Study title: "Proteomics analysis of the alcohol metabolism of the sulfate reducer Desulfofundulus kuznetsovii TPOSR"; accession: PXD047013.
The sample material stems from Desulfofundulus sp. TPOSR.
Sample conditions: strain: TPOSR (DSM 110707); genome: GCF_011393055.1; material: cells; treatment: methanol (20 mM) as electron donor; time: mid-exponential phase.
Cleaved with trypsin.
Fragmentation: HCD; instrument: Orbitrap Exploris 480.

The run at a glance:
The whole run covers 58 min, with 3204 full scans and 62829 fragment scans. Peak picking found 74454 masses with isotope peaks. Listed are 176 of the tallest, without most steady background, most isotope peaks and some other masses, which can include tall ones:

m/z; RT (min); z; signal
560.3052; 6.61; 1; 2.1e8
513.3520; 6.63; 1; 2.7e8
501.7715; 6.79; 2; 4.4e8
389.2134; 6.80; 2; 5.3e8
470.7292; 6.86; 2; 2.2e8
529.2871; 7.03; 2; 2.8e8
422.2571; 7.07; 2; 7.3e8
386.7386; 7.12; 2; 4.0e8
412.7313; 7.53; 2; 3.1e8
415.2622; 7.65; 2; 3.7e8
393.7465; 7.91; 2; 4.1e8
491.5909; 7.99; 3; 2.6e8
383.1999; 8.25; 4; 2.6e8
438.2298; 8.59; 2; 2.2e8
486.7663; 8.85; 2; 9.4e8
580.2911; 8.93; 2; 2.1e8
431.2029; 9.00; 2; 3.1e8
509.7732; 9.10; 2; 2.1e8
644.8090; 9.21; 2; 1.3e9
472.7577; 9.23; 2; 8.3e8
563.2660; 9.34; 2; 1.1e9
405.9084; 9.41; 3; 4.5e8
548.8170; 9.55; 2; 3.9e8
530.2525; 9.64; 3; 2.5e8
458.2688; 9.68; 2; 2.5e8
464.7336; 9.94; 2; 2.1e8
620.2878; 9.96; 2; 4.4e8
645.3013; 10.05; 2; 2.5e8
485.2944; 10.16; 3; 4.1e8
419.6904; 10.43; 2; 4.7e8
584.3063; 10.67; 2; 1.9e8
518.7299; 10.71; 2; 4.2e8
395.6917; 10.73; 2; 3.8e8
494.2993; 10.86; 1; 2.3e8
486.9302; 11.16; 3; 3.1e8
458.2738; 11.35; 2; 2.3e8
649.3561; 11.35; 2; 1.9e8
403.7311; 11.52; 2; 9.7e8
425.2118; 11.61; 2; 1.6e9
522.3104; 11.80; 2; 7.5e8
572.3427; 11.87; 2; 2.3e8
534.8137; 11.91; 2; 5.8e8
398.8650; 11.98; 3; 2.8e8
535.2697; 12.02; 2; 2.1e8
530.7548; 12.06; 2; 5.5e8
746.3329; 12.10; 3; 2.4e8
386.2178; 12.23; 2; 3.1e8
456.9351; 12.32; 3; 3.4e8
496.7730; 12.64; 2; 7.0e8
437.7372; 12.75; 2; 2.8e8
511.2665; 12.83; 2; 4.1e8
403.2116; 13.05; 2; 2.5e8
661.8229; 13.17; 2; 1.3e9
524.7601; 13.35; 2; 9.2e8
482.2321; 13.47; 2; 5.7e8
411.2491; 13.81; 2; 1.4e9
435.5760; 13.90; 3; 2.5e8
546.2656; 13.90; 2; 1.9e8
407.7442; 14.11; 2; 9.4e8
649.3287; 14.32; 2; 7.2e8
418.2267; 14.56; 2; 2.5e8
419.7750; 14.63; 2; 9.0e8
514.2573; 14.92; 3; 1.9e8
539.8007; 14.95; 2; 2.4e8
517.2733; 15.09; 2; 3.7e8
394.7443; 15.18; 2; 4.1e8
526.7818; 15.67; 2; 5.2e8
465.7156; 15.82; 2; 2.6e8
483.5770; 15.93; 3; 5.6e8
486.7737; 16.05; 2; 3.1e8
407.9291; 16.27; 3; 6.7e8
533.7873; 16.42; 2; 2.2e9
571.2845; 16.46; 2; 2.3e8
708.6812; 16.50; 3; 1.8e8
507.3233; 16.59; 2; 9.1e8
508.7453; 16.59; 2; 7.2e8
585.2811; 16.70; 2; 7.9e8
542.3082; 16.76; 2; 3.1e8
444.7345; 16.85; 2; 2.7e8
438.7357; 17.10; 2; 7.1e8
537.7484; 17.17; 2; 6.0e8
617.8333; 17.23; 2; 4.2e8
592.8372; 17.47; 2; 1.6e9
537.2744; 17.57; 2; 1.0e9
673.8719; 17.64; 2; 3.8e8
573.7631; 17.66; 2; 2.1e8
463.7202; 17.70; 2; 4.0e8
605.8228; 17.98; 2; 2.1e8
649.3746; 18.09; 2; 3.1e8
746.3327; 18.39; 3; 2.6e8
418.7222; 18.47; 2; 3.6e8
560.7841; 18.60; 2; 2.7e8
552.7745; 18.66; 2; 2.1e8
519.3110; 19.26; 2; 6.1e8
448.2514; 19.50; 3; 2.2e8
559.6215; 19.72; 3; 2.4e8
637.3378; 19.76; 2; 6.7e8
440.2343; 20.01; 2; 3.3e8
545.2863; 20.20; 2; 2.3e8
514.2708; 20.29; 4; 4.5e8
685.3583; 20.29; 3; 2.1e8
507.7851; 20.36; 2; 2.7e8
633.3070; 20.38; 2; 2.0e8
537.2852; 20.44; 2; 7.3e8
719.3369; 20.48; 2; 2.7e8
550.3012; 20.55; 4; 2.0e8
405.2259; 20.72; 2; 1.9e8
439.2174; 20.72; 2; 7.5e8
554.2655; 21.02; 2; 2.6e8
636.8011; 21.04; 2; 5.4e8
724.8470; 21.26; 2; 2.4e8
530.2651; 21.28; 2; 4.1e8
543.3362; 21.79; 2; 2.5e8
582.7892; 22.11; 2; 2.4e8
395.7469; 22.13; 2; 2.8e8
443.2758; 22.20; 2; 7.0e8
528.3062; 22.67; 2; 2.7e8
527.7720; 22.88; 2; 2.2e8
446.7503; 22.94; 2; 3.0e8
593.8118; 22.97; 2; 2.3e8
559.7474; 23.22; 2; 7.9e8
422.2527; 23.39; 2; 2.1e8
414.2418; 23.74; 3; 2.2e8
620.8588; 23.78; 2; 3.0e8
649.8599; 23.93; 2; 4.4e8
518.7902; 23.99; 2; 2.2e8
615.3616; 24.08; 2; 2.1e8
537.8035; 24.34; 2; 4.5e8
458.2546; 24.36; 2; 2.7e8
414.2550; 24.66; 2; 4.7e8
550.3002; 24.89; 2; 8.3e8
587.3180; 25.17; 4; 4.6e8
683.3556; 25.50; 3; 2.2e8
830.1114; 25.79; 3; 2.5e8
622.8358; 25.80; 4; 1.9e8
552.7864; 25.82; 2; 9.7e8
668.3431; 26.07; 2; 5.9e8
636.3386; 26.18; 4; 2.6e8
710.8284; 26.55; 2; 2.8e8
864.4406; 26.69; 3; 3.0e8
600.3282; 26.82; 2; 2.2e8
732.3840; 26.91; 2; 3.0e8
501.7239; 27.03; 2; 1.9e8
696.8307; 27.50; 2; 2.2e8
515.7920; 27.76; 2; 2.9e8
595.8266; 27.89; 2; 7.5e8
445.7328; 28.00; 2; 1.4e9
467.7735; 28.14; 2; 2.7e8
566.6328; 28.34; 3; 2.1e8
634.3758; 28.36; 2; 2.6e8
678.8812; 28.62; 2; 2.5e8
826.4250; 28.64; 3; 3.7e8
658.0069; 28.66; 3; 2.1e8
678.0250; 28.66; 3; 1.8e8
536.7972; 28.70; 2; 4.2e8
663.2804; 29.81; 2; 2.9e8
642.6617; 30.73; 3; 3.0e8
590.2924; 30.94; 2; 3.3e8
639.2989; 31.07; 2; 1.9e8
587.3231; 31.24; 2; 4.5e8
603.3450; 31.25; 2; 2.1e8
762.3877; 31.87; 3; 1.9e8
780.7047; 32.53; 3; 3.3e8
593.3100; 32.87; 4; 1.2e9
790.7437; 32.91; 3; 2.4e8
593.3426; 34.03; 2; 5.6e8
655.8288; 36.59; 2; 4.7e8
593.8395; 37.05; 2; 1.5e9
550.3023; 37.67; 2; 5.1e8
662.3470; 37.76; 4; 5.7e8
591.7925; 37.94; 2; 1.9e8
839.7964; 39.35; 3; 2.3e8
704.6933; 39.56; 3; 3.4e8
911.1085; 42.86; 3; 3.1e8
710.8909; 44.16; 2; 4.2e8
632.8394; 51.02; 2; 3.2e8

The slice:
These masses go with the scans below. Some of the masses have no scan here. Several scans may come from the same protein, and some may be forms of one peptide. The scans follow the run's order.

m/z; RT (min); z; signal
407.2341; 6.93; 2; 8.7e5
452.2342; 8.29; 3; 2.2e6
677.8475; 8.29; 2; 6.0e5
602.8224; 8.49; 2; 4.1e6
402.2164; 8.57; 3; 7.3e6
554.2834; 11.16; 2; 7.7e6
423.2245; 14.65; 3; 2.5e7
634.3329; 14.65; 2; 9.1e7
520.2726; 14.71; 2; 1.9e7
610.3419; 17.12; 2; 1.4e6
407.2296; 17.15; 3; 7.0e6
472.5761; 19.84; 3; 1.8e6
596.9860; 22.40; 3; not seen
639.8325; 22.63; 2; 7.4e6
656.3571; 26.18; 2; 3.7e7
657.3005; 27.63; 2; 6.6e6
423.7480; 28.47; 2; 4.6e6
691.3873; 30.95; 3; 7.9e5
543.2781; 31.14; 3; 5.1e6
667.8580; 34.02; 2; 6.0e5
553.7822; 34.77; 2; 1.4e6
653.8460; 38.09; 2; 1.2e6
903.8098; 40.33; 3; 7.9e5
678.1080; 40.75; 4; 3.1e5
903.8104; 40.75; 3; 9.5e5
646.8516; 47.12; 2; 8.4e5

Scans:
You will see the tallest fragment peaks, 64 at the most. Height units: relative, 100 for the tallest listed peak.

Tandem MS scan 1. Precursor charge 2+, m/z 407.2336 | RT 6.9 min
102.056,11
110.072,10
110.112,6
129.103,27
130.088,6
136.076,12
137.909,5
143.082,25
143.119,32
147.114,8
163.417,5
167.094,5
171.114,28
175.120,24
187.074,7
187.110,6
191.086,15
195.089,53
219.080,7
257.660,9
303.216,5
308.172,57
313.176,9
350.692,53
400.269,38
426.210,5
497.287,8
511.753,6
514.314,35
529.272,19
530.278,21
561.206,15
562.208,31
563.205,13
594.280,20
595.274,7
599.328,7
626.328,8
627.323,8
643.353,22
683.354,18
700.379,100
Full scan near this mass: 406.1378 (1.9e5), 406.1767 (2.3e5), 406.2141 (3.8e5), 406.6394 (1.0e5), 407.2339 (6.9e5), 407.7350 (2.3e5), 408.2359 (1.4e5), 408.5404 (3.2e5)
Potential peptides:
  LGENPKR: 0.99
Annotated peaks: 102.06 E immonium; 143.12 a2; 171.11 b2; 175.12 y1; 187.07 internal GE; 257.66 y4^2; 303.22 y2; 313.18 y5-H2O^2; 350.69 y6^2; 400.27 y3; 497.29 y4-NH3; 514.31 y4; 626.33 y5-NH3; 643.35 y5; 683.35 y6-NH3; 700.38 y6

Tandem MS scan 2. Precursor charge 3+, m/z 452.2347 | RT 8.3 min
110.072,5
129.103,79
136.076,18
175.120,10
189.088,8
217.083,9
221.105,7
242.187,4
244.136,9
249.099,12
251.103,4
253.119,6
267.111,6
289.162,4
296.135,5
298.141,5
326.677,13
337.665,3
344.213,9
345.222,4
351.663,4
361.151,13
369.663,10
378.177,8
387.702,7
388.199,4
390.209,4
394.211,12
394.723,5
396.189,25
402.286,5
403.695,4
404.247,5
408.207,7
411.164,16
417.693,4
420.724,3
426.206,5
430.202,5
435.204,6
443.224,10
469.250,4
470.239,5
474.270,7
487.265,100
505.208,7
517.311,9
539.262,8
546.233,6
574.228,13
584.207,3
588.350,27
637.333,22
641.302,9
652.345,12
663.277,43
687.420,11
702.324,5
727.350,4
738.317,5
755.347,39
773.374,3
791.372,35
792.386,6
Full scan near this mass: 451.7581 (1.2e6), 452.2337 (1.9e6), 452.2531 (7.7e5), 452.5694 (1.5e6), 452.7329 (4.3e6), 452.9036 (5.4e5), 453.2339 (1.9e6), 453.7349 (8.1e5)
Potential peptides:
  GTRDPNNIPTNR: 0.99
Annotated peaks: 175.12 y1; 244.14 y4^2; 289.16 y2; 369.66 b7-NH3^2; 378.18 b7^2; 390.21 y3; 426.21 b8-NH3^2; 430.20 b4; 469.25 y4-H2O; 470.24 y4-NH3; 487.27 y4; 637.33 internal PNNIPT; 641.30 b6; 727.35 a7; 738.32 b7-NH3; 755.35 b7

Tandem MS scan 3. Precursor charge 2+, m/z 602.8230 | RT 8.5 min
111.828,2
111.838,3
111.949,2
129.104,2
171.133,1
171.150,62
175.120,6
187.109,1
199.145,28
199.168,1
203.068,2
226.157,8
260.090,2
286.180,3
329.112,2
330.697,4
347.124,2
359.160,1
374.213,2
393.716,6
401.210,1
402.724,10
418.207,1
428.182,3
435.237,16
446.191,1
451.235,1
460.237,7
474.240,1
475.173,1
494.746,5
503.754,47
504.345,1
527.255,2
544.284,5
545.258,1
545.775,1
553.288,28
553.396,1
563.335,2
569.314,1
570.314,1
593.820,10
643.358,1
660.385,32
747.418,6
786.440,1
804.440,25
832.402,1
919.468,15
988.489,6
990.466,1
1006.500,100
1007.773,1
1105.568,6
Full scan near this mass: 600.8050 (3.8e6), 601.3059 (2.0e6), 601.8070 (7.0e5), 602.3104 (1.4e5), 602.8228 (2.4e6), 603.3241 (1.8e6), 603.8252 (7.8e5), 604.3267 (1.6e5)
Potential peptides:
  VVSDGSPKPYR: 0.99
Annotated peaks: 171.15 a2; 175.12 y1; 187.11 internal VS; 199.15 b2; 203.07 internal SD; 226.16 internal PK; 260.09 internal SDG; 286.18 b3; 330.70 y5^2; 347.12 internal SDGS; 359.16 internal VSDG; 374.21 y6^2; 393.72 y7-H2O^2; 402.72 y7^2; 418.21 y3-NH3; 435.24 y3; 451.24 y8-H2O^2; 460.24 y8^2; 494.75 y9-H2O^2; 503.75 y9^2; 544.28 y10-H2O^2; 545.26 b6; 553.29 y10^2; 563.34 y4; 593.82 precursor-H2O^2; 643.36 y5-NH3; 660.39 y5; 747.42 y6; 804.44 y7; 919.47 y8; 988.49 y9-H2O; 1006.50 y9; 1105.57 y10

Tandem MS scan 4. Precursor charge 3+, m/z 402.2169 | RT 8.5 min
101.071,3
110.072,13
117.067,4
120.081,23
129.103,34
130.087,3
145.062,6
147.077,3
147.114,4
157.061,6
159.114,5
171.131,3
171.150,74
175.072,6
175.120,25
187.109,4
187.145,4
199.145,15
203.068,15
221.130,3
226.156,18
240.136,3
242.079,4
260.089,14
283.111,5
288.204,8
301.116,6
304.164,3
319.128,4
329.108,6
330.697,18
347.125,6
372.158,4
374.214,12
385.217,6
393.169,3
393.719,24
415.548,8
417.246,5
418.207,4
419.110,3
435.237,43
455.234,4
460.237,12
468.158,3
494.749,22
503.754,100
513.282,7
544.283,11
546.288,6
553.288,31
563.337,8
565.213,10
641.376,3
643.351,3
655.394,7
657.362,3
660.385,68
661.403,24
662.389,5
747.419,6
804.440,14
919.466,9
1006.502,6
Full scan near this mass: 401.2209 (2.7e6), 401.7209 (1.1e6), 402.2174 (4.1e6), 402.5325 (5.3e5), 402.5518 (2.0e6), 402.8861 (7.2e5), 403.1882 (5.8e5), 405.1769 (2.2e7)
Same neutral mass as scan 3, in a different charge state and at about the same time. Shared peaks include that scan's y6, y6^2, y7, y8, y8^2, y9, y9^2 and y10^2.
Potential peptides:
  VVSDGSPKPYR: 0.99
Annotated peaks: 117.07 internal GS-CO; 145.06 internal GS; 159.11 internal VS-CO; 171.15 a2; 175.07 internal SD-CO; 175.12 y1; 187.11 internal VS; 199.15 b2; 203.07 internal SD; 226.16 internal PK; 242.08 internal SDG-H2O; 260.09 internal SDG; 330.70 y5^2; 374.21 y6^2; 393.72 y7-H2O^2; 418.21 y3-NH3; 435.24 y3; 460.24 y8^2; 494.75 y9-H2O^2; 503.75 y9^2; 544.28 y10-H2O^2; 553.29 y10^2; 563.34 y4; 660.39 y5; 747.42 y6; 804.44 y7; 919.47 y8; 1006.50 y9

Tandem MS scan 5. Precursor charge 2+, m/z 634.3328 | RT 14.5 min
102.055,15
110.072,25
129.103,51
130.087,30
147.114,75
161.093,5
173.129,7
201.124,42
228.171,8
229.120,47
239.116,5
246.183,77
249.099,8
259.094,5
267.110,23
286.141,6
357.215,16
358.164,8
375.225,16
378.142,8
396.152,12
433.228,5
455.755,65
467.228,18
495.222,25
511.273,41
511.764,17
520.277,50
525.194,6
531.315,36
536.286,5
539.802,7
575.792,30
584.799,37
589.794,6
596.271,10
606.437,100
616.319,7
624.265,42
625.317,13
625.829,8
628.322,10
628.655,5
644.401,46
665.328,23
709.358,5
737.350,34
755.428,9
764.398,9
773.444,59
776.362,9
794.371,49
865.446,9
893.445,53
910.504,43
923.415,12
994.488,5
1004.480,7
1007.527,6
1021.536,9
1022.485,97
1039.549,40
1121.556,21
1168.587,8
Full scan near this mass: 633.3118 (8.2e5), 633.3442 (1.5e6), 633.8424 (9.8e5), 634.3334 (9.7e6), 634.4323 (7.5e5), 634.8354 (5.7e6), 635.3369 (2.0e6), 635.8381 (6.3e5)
Potential peptides:
  VEEHELGVEVK: 0.99
Annotated peaks: 102.06 E immonium; 110.07 H immonium; 129.10 y1-H2O; 130.09 y1-NH3; 147.11 y1; 201.12 a2; 228.17 y2-H2O; 229.12 b2; 239.12 internal EH-CO; 246.18 y2; 249.10 internal EH-H2O; 259.09 internal EE; 267.11 internal EH; 286.14 internal GVE; 357.22 y3-H2O; 358.16 b3; 375.23 y3; 378.14 internal EEH-H2O; 396.15 internal EEH; 455.76 y8^2; 467.23 a4; 495.22 b4; 511.27 y9-H2O^2; 511.76 y9-NH3^2; 520.28 y9^2; 525.19 internal EEHE; 531.32 y5; 575.79 y10-H2O^2; 584.80 y10^2; 596.27 a5; 624.27 b5; 644.40 y6; 709.36 a6; 737.35 b6; 755.43 y7-H2O; 773.44 y7; 776.36 b7-H2O; 794.37 b7; 865.45 a8; 893.45 b8; 910.50 y8; 994.49 a9; 1004.48 b9-H2O; 1021.54 y9-H2O; 1022.49 b9; 1039.55 y9; 1121.56 b10; 1168.59 y10

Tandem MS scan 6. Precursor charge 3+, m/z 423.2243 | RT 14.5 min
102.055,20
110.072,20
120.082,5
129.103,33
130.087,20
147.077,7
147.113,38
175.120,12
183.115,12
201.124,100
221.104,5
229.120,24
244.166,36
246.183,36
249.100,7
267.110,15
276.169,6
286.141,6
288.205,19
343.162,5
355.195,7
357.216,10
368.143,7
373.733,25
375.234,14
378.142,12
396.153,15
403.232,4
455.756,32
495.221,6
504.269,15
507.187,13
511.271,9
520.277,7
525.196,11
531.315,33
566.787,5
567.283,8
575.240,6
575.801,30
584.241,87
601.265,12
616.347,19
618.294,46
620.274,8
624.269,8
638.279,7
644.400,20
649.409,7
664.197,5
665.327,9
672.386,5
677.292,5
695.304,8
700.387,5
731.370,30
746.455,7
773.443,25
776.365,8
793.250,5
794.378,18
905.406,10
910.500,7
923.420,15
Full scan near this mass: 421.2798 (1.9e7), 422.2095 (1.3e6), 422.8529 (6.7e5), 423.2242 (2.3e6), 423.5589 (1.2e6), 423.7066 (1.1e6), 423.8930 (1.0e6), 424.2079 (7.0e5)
Same neutral mass as scan 5, at another charge and at about the same time. The peaks in common include scan 5's y1, y2, y5, y6, y7, y8, y8^2 and y9^2.
Potential peptides:
  VEEHELGVEVK: 0.99
Annotated peaks: 102.06 E immonium; 110.07 H immonium; 129.10 y1-H2O; 130.09 y1-NH3; 147.11 y1; 201.12 a2; 229.12 b2; 246.18 y2; 249.10 internal EH-H2O; 267.11 internal EH; 286.14 internal GVE; 357.22 y3-H2O; 378.14 internal EEH-H2O; 396.15 internal EEH; 455.76 y8^2; 495.22 b4; 511.27 y9-H2O^2; 520.28 y9^2; 525.20 internal EEHE; 531.32 y5; 624.27 b5; 644.40 y6; 773.44 y7; 776.37 b7-H2O; 794.38 b7; 910.50 y8

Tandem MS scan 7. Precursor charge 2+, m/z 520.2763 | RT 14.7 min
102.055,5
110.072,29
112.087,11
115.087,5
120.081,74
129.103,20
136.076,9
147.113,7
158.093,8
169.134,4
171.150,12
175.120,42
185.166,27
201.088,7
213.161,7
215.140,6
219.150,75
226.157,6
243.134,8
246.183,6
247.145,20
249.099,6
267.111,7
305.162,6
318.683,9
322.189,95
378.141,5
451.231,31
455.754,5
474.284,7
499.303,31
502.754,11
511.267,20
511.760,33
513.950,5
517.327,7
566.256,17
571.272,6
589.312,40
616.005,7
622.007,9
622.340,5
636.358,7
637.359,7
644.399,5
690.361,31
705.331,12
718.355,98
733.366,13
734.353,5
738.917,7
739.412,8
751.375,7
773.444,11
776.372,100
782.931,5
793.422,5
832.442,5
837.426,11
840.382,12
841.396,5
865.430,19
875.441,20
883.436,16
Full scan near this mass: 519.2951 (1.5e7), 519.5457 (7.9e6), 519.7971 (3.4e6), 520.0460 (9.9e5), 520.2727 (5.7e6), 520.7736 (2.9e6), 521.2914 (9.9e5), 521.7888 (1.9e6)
Compared with scan 5, this peptide measures about 228.11 Da lighter. Recurring here: scan 5's y1, y2, y6, y7 and y8^2. Shifted by that mass: scan 5's b4 to 267.11 (b2 here), b7 to 566.26 (b5 here).
Potential peptides:
  EHELGVEVK: 0.90
Annotated peaks: 102.06 a1; 110.07 H immonium; 129.10 y1-H2O; 147.11 y1; 246.18 y2; 249.10 b2-H2O; 267.11 b2; 378.14 b3-H2O; 455.75 y8^2; 511.27 precursor-H2O^2; 511.76 precursor-NH3^2; 566.26 b5; 644.40 y6; 773.44 y7; 776.37 b7-H2O; 875.44 b8-H2O

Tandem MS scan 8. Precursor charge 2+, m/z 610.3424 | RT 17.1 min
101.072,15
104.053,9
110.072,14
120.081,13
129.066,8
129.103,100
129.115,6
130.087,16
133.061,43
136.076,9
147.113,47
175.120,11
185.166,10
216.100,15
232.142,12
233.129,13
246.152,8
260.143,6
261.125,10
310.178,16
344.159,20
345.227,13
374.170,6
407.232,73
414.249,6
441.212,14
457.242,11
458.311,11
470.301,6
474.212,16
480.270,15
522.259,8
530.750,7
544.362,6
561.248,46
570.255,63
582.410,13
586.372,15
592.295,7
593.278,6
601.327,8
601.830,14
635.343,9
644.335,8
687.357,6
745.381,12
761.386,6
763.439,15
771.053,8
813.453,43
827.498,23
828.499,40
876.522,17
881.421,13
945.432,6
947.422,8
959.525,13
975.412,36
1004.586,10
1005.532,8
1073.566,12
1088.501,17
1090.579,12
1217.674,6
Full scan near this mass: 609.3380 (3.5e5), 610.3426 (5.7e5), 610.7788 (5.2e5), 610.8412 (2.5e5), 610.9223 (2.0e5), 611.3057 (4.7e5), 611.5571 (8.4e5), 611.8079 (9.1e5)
Potential peptides:
  TNQLKLDPYK: 0.99
Annotated peaks: 101.07 Q immonium; 129.10 y1-H2O; 130.09 y1-NH3; 136.08 Y immonium; 147.11 y1; 216.10 b2; 310.18 y2; 344.16 b3; 407.23 y3; 457.24 b4; 470.30 internal LKLD; 522.26 y4; 601.83 precursor-NH3^2; 635.34 y5; 763.44 y6; 813.45 b7; 876.52 y7; 1004.59 y8; 1073.57 b9

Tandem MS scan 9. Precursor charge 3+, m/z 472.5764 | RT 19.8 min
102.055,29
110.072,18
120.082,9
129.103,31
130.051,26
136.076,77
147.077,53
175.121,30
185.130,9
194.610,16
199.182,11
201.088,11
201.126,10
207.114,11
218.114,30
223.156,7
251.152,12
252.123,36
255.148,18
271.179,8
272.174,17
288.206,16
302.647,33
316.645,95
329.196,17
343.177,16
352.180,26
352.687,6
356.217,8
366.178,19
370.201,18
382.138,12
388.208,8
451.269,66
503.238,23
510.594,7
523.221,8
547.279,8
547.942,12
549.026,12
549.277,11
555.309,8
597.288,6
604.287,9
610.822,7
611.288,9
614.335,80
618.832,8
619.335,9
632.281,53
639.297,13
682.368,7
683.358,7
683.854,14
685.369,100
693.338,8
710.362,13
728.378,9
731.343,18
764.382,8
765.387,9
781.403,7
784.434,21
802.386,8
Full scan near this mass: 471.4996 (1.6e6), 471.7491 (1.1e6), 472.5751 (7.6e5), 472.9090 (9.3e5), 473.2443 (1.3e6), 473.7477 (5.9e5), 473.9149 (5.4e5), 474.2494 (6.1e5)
Potential peptides:
  HIHDEVAYYIR: 0.75
  HLHDEVAYYIR: 0.20
Annotated peaks under the best match: 102.06 E immonium; 110.07 H immonium; 136.08 Y immonium; 175.12 y1; 194.61 b3^2; 223.16 a2; 251.15 b2; 252.12 b4^2; 271.18 y2-NH3; 288.21 y2; 316.65 b5^2; 366.18 b6^2; 370.20 b3-H2O; 382.14 internal HDE; 388.21 b3; 451.27 y3; 503.24 b4; 604.29 a5; 614.34 y4; 632.28 b5; 685.37 y5; 731.34 b6; 784.43 y6; 802.39 b7

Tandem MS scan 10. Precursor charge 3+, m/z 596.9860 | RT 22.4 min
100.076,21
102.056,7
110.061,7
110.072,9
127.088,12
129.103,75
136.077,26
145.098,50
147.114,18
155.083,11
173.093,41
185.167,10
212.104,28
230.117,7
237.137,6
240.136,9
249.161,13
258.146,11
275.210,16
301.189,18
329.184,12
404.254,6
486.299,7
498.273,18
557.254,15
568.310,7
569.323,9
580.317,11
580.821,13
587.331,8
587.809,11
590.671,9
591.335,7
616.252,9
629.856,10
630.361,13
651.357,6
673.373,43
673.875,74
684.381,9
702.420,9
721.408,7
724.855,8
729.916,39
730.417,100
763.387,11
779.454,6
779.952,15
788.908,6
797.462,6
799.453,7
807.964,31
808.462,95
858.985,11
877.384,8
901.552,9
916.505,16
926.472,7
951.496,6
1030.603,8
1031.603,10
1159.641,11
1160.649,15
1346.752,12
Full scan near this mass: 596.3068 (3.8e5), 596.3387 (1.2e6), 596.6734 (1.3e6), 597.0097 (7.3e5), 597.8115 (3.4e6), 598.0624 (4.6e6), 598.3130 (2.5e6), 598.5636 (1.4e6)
Potential peptides:
  VIKPPAGEAYAEIESSK: 0.90
Annotated peaks: 102.06 E immonium; 129.10 y1-H2O; 136.08 Y immonium; 147.11 y1; 185.17 a2; 724.86 y14^2; 763.39 y7; 788.91 y15^2

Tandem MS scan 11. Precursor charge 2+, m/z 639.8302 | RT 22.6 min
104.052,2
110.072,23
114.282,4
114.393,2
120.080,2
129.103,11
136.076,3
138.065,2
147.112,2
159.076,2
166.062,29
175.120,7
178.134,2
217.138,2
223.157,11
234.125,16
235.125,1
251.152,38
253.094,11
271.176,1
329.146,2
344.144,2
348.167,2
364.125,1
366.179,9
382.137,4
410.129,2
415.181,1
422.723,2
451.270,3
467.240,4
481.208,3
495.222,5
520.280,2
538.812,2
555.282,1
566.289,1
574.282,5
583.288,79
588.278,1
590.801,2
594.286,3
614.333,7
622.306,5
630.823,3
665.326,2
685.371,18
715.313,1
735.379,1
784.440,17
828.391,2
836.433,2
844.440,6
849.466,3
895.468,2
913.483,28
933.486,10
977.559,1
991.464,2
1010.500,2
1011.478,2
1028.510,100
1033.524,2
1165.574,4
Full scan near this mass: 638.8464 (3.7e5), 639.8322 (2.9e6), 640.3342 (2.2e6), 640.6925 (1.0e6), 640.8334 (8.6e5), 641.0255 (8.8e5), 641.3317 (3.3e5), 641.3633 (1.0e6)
Potential peptides:
  IHDEVAYYIR: 0.75
  LHDEVAYYIR: 0.20
Annotated peaks under the best match: 110.07 H immonium; 136.08 Y immonium; 175.12 y1; 223.16 a2; 251.15 b2; 253.09 internal HD; 271.18 y2-NH3; 348.17 b3-H2O; 364.13 internal HDE-H2O; 366.18 b3; 382.14 internal HDE; 415.18 internal DEVA; 451.27 y3; 481.21 internal HDEV; 495.22 b4; 574.28 y9-H2O^2; 583.29 y9^2; 594.29 b5; 614.33 y4; 630.82 precursor-H2O^2; 665.33 b6; 685.37 y5; 784.44 y6; 828.39 b7; 895.47 y7-H2O; 913.48 y7; 991.46 b8; 1010.50 y8-H2O; 1011.48 y8-NH3; 1028.51 y8; 1165.57 y9

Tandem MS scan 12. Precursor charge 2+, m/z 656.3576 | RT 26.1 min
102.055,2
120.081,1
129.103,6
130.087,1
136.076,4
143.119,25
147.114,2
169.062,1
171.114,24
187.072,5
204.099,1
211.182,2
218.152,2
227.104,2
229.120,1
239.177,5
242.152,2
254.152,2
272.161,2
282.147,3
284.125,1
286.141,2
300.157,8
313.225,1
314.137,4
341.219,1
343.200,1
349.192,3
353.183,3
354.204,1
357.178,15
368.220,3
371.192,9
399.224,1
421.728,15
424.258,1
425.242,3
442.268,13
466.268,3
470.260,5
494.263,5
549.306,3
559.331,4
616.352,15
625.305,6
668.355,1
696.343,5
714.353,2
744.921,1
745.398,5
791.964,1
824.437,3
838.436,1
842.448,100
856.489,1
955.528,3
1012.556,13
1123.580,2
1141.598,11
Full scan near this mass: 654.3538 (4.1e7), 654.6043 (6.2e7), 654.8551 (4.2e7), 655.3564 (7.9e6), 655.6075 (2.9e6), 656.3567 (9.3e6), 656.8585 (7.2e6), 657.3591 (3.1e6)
Potential peptides:
  AVEGLPEGPIMAK: 0.99
Annotated peaks: 102.06 E immonium; 129.10 y1-H2O; 130.09 y1-NH3; 143.12 a2; 147.11 y1; 169.06 internal EG-H2O; 171.11 b2; 187.07 internal EG; 218.15 y2; 227.10 internal PE; 229.12 internal VE; 272.16 a3; 282.15 b3-H2O; 284.13 internal PEG; 286.14 internal VEG; 300.16 b3; 349.19 y3; 357.18 b4; 399.22 internal VEGL; 421.73 y8^2; 442.27 a5; 470.26 b5; 494.26 internal PEGPI; 549.31 b6-H2O; 559.33 y5; 616.35 y6; 625.31 internal PEGPIM; 745.40 y7; 824.44 y8-H2O; 842.45 y8; 955.53 y9; 1012.56 y10; 1123.58 y11-H2O; 1141.60 y11

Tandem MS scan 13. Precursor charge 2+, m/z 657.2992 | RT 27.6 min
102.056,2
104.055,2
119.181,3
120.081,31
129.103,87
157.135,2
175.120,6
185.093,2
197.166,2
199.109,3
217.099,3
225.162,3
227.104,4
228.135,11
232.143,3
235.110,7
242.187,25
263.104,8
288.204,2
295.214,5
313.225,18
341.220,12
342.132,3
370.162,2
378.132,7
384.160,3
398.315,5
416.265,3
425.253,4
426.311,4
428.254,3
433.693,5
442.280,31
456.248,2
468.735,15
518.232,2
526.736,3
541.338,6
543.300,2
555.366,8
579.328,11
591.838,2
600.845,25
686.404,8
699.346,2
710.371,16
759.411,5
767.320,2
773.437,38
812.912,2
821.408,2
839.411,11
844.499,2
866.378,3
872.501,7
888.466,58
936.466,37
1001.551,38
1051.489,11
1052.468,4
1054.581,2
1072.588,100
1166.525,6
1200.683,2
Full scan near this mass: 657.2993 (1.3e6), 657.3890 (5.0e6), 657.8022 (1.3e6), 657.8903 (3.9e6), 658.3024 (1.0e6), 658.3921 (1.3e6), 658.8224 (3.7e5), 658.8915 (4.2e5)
Potential peptides:
  FDDPEMYQLR: 0.99
Annotated peaks: 102.06 E immonium; 104.06 M immonium; 120.08 F immonium; 175.12 y1; 235.11 a2; 263.10 b2; 288.20 y2; 342.13 internal DPE; 378.13 b3; 416.27 y3; 468.74 y7^2; 579.33 y4; 710.37 y5; 821.41 y6-H2O; 839.41 y6; 936.47 y7; 1051.49 y8; 1166.53 y9

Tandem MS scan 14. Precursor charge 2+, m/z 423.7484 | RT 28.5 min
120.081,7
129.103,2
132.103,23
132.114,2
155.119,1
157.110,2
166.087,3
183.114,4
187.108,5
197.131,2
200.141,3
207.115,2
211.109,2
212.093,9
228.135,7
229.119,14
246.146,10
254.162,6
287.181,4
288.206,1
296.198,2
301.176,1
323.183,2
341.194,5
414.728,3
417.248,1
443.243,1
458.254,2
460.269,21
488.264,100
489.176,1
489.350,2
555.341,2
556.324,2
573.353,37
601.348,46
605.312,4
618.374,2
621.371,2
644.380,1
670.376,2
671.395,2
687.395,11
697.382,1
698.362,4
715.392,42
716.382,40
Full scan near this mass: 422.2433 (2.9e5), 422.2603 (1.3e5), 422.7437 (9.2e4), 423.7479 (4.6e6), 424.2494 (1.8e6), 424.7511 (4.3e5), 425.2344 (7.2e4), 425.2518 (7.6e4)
Potential peptides:
  RPSFINL: 0.98
Annotated peaks: 120.08 F immonium; 132.10 y1; 228.14 y2-H2O; 229.12 y2-NH3; 246.15 y2; 254.16 b2; 301.18 b5^2; 323.18 b3-H2O; 341.19 b3; 460.27 a4; 488.26 b4; 573.35 a5; 601.35 b5; 687.40 a6; 697.38 b6-H2O; 698.36 b6-NH3; 715.39 b6

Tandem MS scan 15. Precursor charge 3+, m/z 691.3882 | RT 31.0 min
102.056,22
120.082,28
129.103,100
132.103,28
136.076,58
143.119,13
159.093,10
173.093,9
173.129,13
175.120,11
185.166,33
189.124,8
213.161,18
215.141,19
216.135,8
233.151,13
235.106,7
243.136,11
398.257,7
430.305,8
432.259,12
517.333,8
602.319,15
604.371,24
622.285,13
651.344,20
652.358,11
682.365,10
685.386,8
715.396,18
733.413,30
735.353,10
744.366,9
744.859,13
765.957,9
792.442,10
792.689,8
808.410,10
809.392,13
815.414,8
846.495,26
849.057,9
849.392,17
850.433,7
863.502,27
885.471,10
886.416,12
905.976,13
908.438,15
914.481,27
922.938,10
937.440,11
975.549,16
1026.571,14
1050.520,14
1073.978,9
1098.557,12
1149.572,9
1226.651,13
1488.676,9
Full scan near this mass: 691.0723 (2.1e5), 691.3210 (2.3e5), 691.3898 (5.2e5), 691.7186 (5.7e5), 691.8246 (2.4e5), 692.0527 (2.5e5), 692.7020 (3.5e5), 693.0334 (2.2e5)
Potential peptides:
  VIKPPAGEAYAEIESSKGIL: 0.99
Annotated peaks: 102.06 E immonium; 132.10 y1; 136.08 Y immonium; 185.17 a2; 213.16 b2; 215.14 internal EI-CO; 216.14 internal SK; 243.14 internal EI; 430.31 y4; 432.26 b9^2; 517.33 y5; 604.37 y6; 685.39 precursor-H2O^3; 715.40 y7-H2O; 733.41 y7; 846.50 y8; 863.50 b9; 905.98 b18-NH3^2; 914.48 b18^2; 975.55 y9; 1026.57 b10; 1226.65 b12

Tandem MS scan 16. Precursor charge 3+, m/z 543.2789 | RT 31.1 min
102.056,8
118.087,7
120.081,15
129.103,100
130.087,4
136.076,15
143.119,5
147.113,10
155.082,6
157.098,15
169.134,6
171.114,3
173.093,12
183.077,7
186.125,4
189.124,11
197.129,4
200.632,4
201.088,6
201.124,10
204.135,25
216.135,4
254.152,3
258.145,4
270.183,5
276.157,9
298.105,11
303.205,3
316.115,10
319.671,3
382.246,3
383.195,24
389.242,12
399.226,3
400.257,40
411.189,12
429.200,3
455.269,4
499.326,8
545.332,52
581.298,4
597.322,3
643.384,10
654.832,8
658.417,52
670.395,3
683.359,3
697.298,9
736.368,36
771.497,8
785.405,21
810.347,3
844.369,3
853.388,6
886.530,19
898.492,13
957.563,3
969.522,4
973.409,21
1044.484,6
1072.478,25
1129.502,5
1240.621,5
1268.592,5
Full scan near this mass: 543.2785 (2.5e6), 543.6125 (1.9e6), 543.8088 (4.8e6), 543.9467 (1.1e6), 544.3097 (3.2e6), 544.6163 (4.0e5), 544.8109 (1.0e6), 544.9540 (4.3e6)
Potential peptides:
  GVYDRFDFEVPVGK: 0.99
Annotated peaks: 102.06 E immonium; 120.08 F immonium; 129.10 a2; 130.09 y1-NH3; 136.08 Y immonium; 147.11 y1; 157.10 b2; 186.13 y2-H2O; 200.63 y4^2; 204.14 y2; 254.15 internal PVG; 303.21 y3; 382.25 y4-H2O; 400.26 y4; 499.33 y5; 597.32 y10^2; 654.83 y11^2; 736.37 y12^2; 853.39 b7; 1129.50 b9

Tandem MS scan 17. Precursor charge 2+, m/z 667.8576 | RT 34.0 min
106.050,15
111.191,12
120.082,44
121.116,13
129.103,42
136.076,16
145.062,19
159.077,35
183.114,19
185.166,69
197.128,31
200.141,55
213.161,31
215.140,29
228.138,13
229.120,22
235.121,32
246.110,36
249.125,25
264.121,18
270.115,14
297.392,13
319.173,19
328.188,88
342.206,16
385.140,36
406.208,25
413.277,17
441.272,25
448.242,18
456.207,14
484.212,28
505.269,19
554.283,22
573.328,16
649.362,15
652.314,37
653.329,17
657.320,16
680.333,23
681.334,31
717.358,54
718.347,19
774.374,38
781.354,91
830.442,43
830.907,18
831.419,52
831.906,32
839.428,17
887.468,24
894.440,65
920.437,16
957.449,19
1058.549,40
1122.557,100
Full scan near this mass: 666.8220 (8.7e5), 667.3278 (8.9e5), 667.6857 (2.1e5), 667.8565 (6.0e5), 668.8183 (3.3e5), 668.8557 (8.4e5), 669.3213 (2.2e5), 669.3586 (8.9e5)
Potential peptides:
  VLDLLEM(+15.99)VSGSR: 0.99
Annotated peaks: 185.17 a2; 213.16 b2; 319.17 y3; 328.19 b3; 342.21 internal LDL; 406.21 y4; 413.28 a4; 441.27 b4; 505.27 y5; 652.31 y6; 717.36 y7-CH4SO; 781.35 y7; 830.44 b7; 894.44 y8; 1058.55 y10-CH4SO; 1122.56 y10

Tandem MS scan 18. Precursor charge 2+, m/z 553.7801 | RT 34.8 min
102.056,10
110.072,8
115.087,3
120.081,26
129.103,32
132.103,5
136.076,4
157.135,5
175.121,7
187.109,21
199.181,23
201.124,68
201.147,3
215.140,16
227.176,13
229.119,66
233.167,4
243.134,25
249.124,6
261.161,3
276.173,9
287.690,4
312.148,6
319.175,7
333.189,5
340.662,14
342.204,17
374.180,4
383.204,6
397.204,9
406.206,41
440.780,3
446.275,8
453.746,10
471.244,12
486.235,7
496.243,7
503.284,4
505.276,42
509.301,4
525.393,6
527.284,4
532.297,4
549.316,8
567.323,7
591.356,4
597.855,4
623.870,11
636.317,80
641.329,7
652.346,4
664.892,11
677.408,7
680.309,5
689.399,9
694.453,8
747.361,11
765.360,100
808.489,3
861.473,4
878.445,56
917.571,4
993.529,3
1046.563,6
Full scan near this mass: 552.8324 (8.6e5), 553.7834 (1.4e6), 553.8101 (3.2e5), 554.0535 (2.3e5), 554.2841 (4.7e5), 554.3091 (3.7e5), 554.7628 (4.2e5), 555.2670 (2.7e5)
Compared with scan 17, this peptide measures about 228.16 Da lighter. The peaks in common include scan 17's y3, y4 and y5.
Potential peptides:
  DLLEMVSGSR: 0.99
Annotated peaks: 102.06 E immonium; 175.12 y1; 187.11 internal VS; 199.18 internal LL-CO; 201.12 a2; 215.14 internal LE-CO; 227.18 internal LL; 229.12 b2; 243.13 internal LE; 319.18 y3; 342.20 b3; 374.18 y7-H2O^2; 406.21 y4; 471.24 b4; 505.28 y5; 636.32 y6; 765.36 y7; 878.45 y8

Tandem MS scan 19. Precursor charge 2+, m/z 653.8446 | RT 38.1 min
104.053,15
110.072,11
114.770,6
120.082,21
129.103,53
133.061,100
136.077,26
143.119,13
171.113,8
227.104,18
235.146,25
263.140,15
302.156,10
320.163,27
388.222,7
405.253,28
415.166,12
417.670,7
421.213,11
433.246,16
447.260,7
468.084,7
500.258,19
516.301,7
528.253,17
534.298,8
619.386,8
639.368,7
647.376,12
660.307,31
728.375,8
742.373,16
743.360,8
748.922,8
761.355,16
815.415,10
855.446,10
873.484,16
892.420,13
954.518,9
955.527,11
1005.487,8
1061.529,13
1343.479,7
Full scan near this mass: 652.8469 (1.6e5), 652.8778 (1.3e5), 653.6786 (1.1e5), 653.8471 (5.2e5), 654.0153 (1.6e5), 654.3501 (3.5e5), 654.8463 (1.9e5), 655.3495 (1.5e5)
Potential peptides:
  YVGIITPEMGIN: 0.99
Annotated peaks: 104.05 M immonium; 133.06 y1; 136.08 Y immonium; 143.12 internal GI-CO; 171.11 internal GI; 227.10 internal PE; 235.15 a2; 263.14 b2; 302.16 b3-H2O; 320.16 b3; 405.25 a4; 415.17 internal PEMG; 433.25 b4; 528.25 internal PEMGI; 619.39 a6; 647.38 b6; 660.31 y6; 761.36 y7; 873.48 b8; 1061.53 b10

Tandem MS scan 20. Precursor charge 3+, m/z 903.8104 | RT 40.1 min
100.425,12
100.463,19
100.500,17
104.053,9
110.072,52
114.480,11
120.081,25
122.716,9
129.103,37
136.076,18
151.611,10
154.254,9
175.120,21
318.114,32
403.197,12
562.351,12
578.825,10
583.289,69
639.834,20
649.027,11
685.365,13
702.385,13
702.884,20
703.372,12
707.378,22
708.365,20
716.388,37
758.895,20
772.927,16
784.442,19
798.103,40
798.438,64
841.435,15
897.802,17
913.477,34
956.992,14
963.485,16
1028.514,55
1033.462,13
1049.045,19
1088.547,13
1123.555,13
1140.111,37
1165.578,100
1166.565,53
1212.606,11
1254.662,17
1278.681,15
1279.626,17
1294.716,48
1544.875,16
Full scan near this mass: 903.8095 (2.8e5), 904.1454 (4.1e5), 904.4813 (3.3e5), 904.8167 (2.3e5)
Potential peptides:
  MADLPLRWPITHIHDEVAYYIR: 0.99
Annotated peaks: 104.05 M immonium; 110.07 H immonium; 136.08 Y immonium; 175.12 y1; 318.11 b3; 583.29 y9^2; 639.83 y10^2; 685.37 y5; 707.38 b12-H2O^2; 708.37 y11^2; 716.39 b12^2; 758.90 y12^2; 772.93 b13^2; 784.44 y6; 798.10 y19^3; 798.44 y19^3 M+1; 897.80 precursor-H2O^3; 913.48 y7; 956.99 y15^2; 963.49 b16^2; 1028.51 y8; 1140.11 y18^2; 1165.58 y9; 1278.68 y10; 1294.72 b11; 1544.88 b13

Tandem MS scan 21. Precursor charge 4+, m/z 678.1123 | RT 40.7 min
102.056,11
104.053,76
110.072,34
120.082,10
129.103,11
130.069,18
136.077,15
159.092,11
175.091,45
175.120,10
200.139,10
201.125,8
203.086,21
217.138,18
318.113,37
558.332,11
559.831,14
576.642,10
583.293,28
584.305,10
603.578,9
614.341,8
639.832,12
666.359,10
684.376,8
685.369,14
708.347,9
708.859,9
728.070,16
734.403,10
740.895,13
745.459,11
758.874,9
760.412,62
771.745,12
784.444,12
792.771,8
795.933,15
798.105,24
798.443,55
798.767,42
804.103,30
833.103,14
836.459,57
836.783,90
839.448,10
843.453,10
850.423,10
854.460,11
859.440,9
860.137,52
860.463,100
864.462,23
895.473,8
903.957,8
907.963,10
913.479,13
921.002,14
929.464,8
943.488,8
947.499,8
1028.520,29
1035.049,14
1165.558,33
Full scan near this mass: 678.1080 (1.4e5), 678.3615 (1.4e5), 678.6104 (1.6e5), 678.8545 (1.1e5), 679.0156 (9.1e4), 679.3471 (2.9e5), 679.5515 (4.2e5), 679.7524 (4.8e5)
The same neutral mass as scan 20, in a different charge state. Shared peaks include that scan's y5, y6, y7, y8, y9, y9^2, y10^2 and y19^3.
Potential peptides:
  MADLPLRWPITHIHDEVAYYIR: 0.90
Annotated peaks: 102.06 E immonium; 104.05 M immonium; 110.07 H immonium; 136.08 Y immonium; 159.09 W immonium; 175.09 a2; 175.12 y1; 203.09 b2; 318.11 b3; 583.29 y9^2; 614.34 y4; 639.83 y10^2; 685.37 y5; 708.35 y11^2; 728.07 y17^3; 758.87 y12^2; 760.41 y18^3; 784.44 y6; 798.11 y19^3; 798.44 y19^3 M+1; 836.46 y20^3; 860.14 y21^3; 895.47 y7-H2O; 913.48 y7; 1028.52 y8; 1035.05 y16^2; 1165.56 y9

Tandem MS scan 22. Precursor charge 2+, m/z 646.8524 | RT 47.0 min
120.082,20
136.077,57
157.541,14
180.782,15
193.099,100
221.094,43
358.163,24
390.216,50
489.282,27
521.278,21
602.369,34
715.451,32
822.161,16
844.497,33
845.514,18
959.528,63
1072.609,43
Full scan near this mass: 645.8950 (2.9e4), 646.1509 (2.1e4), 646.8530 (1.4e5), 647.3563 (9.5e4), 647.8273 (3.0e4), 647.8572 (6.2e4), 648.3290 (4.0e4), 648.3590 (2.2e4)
Potential peptides:
  GYLDELLVGWK: 0.99
Annotated peaks: 136.08 Y immonium; 193.10 a2; 221.09 b2; 358.16 internal LDE; 390.22 y3; 489.28 y4; 602.37 y5; 715.45 y6; 844.50 y7; 959.53 y8; 1072.61 y9

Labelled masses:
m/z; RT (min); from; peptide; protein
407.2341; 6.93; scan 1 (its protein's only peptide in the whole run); LGENPKR; Amidohydrolase family protein (A0A6N7IRB5) (rests on one peptide)
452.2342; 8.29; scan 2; GTRDPNNIPTNR; Fe-S oxidoreductase (A0A1M6DAP5)
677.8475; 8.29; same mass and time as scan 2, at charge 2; GTRDPNNIPTNR; Fe-S oxidoreductase (A0A1M6DAP5)
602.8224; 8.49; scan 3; VVSDGSPKPYR; nuoD
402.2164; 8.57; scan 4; VVSDGSPKPYR; nuoD
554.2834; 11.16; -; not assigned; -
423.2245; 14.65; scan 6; VEEHELGVEVK; Fe-S oxidoreductase (A0A1M6DAP5)
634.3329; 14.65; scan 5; VEEHELGVEVK; Fe-S oxidoreductase (A0A1M6DAP5)
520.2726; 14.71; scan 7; EHELGVEVK; Fe-S oxidoreductase (A0A1M6DAP5)
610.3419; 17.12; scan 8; TNQLKLDPYK; Fe-S oxidoreductase (A0A1M6DAP5)
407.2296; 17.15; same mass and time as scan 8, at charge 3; TNQLKLDPYK; Fe-S oxidoreductase (A0A1M6DAP5)
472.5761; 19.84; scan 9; HIHDEVAYYIR (I or L uncertain); Fe-S oxidoreductase (A0A1M6DAP5)
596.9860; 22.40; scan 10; VIKPPAGEAYAEIESSK; nuoD
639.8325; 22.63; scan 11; IHDEVAYYIR (I or L uncertain); Fe-S oxidoreductase (A0A1M6DAP5)
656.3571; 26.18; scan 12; AVEGLPEGPIMAK; nuoD
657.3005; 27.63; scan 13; FDDPEMYQLR; Fe-S oxidoreductase (A0A1M6DAP5)
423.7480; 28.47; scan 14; RPSFINL; nuoD
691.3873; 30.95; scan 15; VIKPPAGEAYAEIESSKGIL; nuoD
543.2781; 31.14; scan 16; GVYDRFDFEVPVGK; nuoD
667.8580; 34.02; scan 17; VLDLLEM(+15.99)VSGSR; nuoD
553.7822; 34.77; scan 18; DLLEMVSGSR; nuoD
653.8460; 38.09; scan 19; YVGIITPEMGIN; nuoD
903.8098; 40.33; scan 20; MADLPLRWPITHIHDEVAYYIR; Fe-S oxidoreductase (A0A1M6DAP5)
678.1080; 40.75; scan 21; MADLPLRWPITHIHDEVAYYIR; Fe-S oxidoreductase (A0A1M6DAP5)
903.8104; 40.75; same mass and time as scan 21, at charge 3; MADLPLRWPITHIHDEVAYYIR; Fe-S oxidoreductase (A0A1M6DAP5)
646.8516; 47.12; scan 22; GYLDELLVGWK; nuoD

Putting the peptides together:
- Scans 2, 5, 6, 7, 8, 9, 11, 13, 20 and 21: 8 peptides of Fe-S oxidoreductase (SAMN02745219_00879, A0A1M6DAP5, Desulfofundulus thermosubterraneus). These scans cover residues 71-82, 303-334, 389-398 and 437-447 of its 460 residues.
- Scans 3, 4, 10, 12, 14, 15, 16, 17, 18, 19 and 22: 10 peptides of NADH-quinone oxidoreductase subunit D (nuoD, A0A1M6KVT4, Desulfofundulus thermosubterraneus). These scans cover residues 136-147, 200-211, 235-248, 273-285, 289-308, 312-322 and 327-344 of its 364 residues.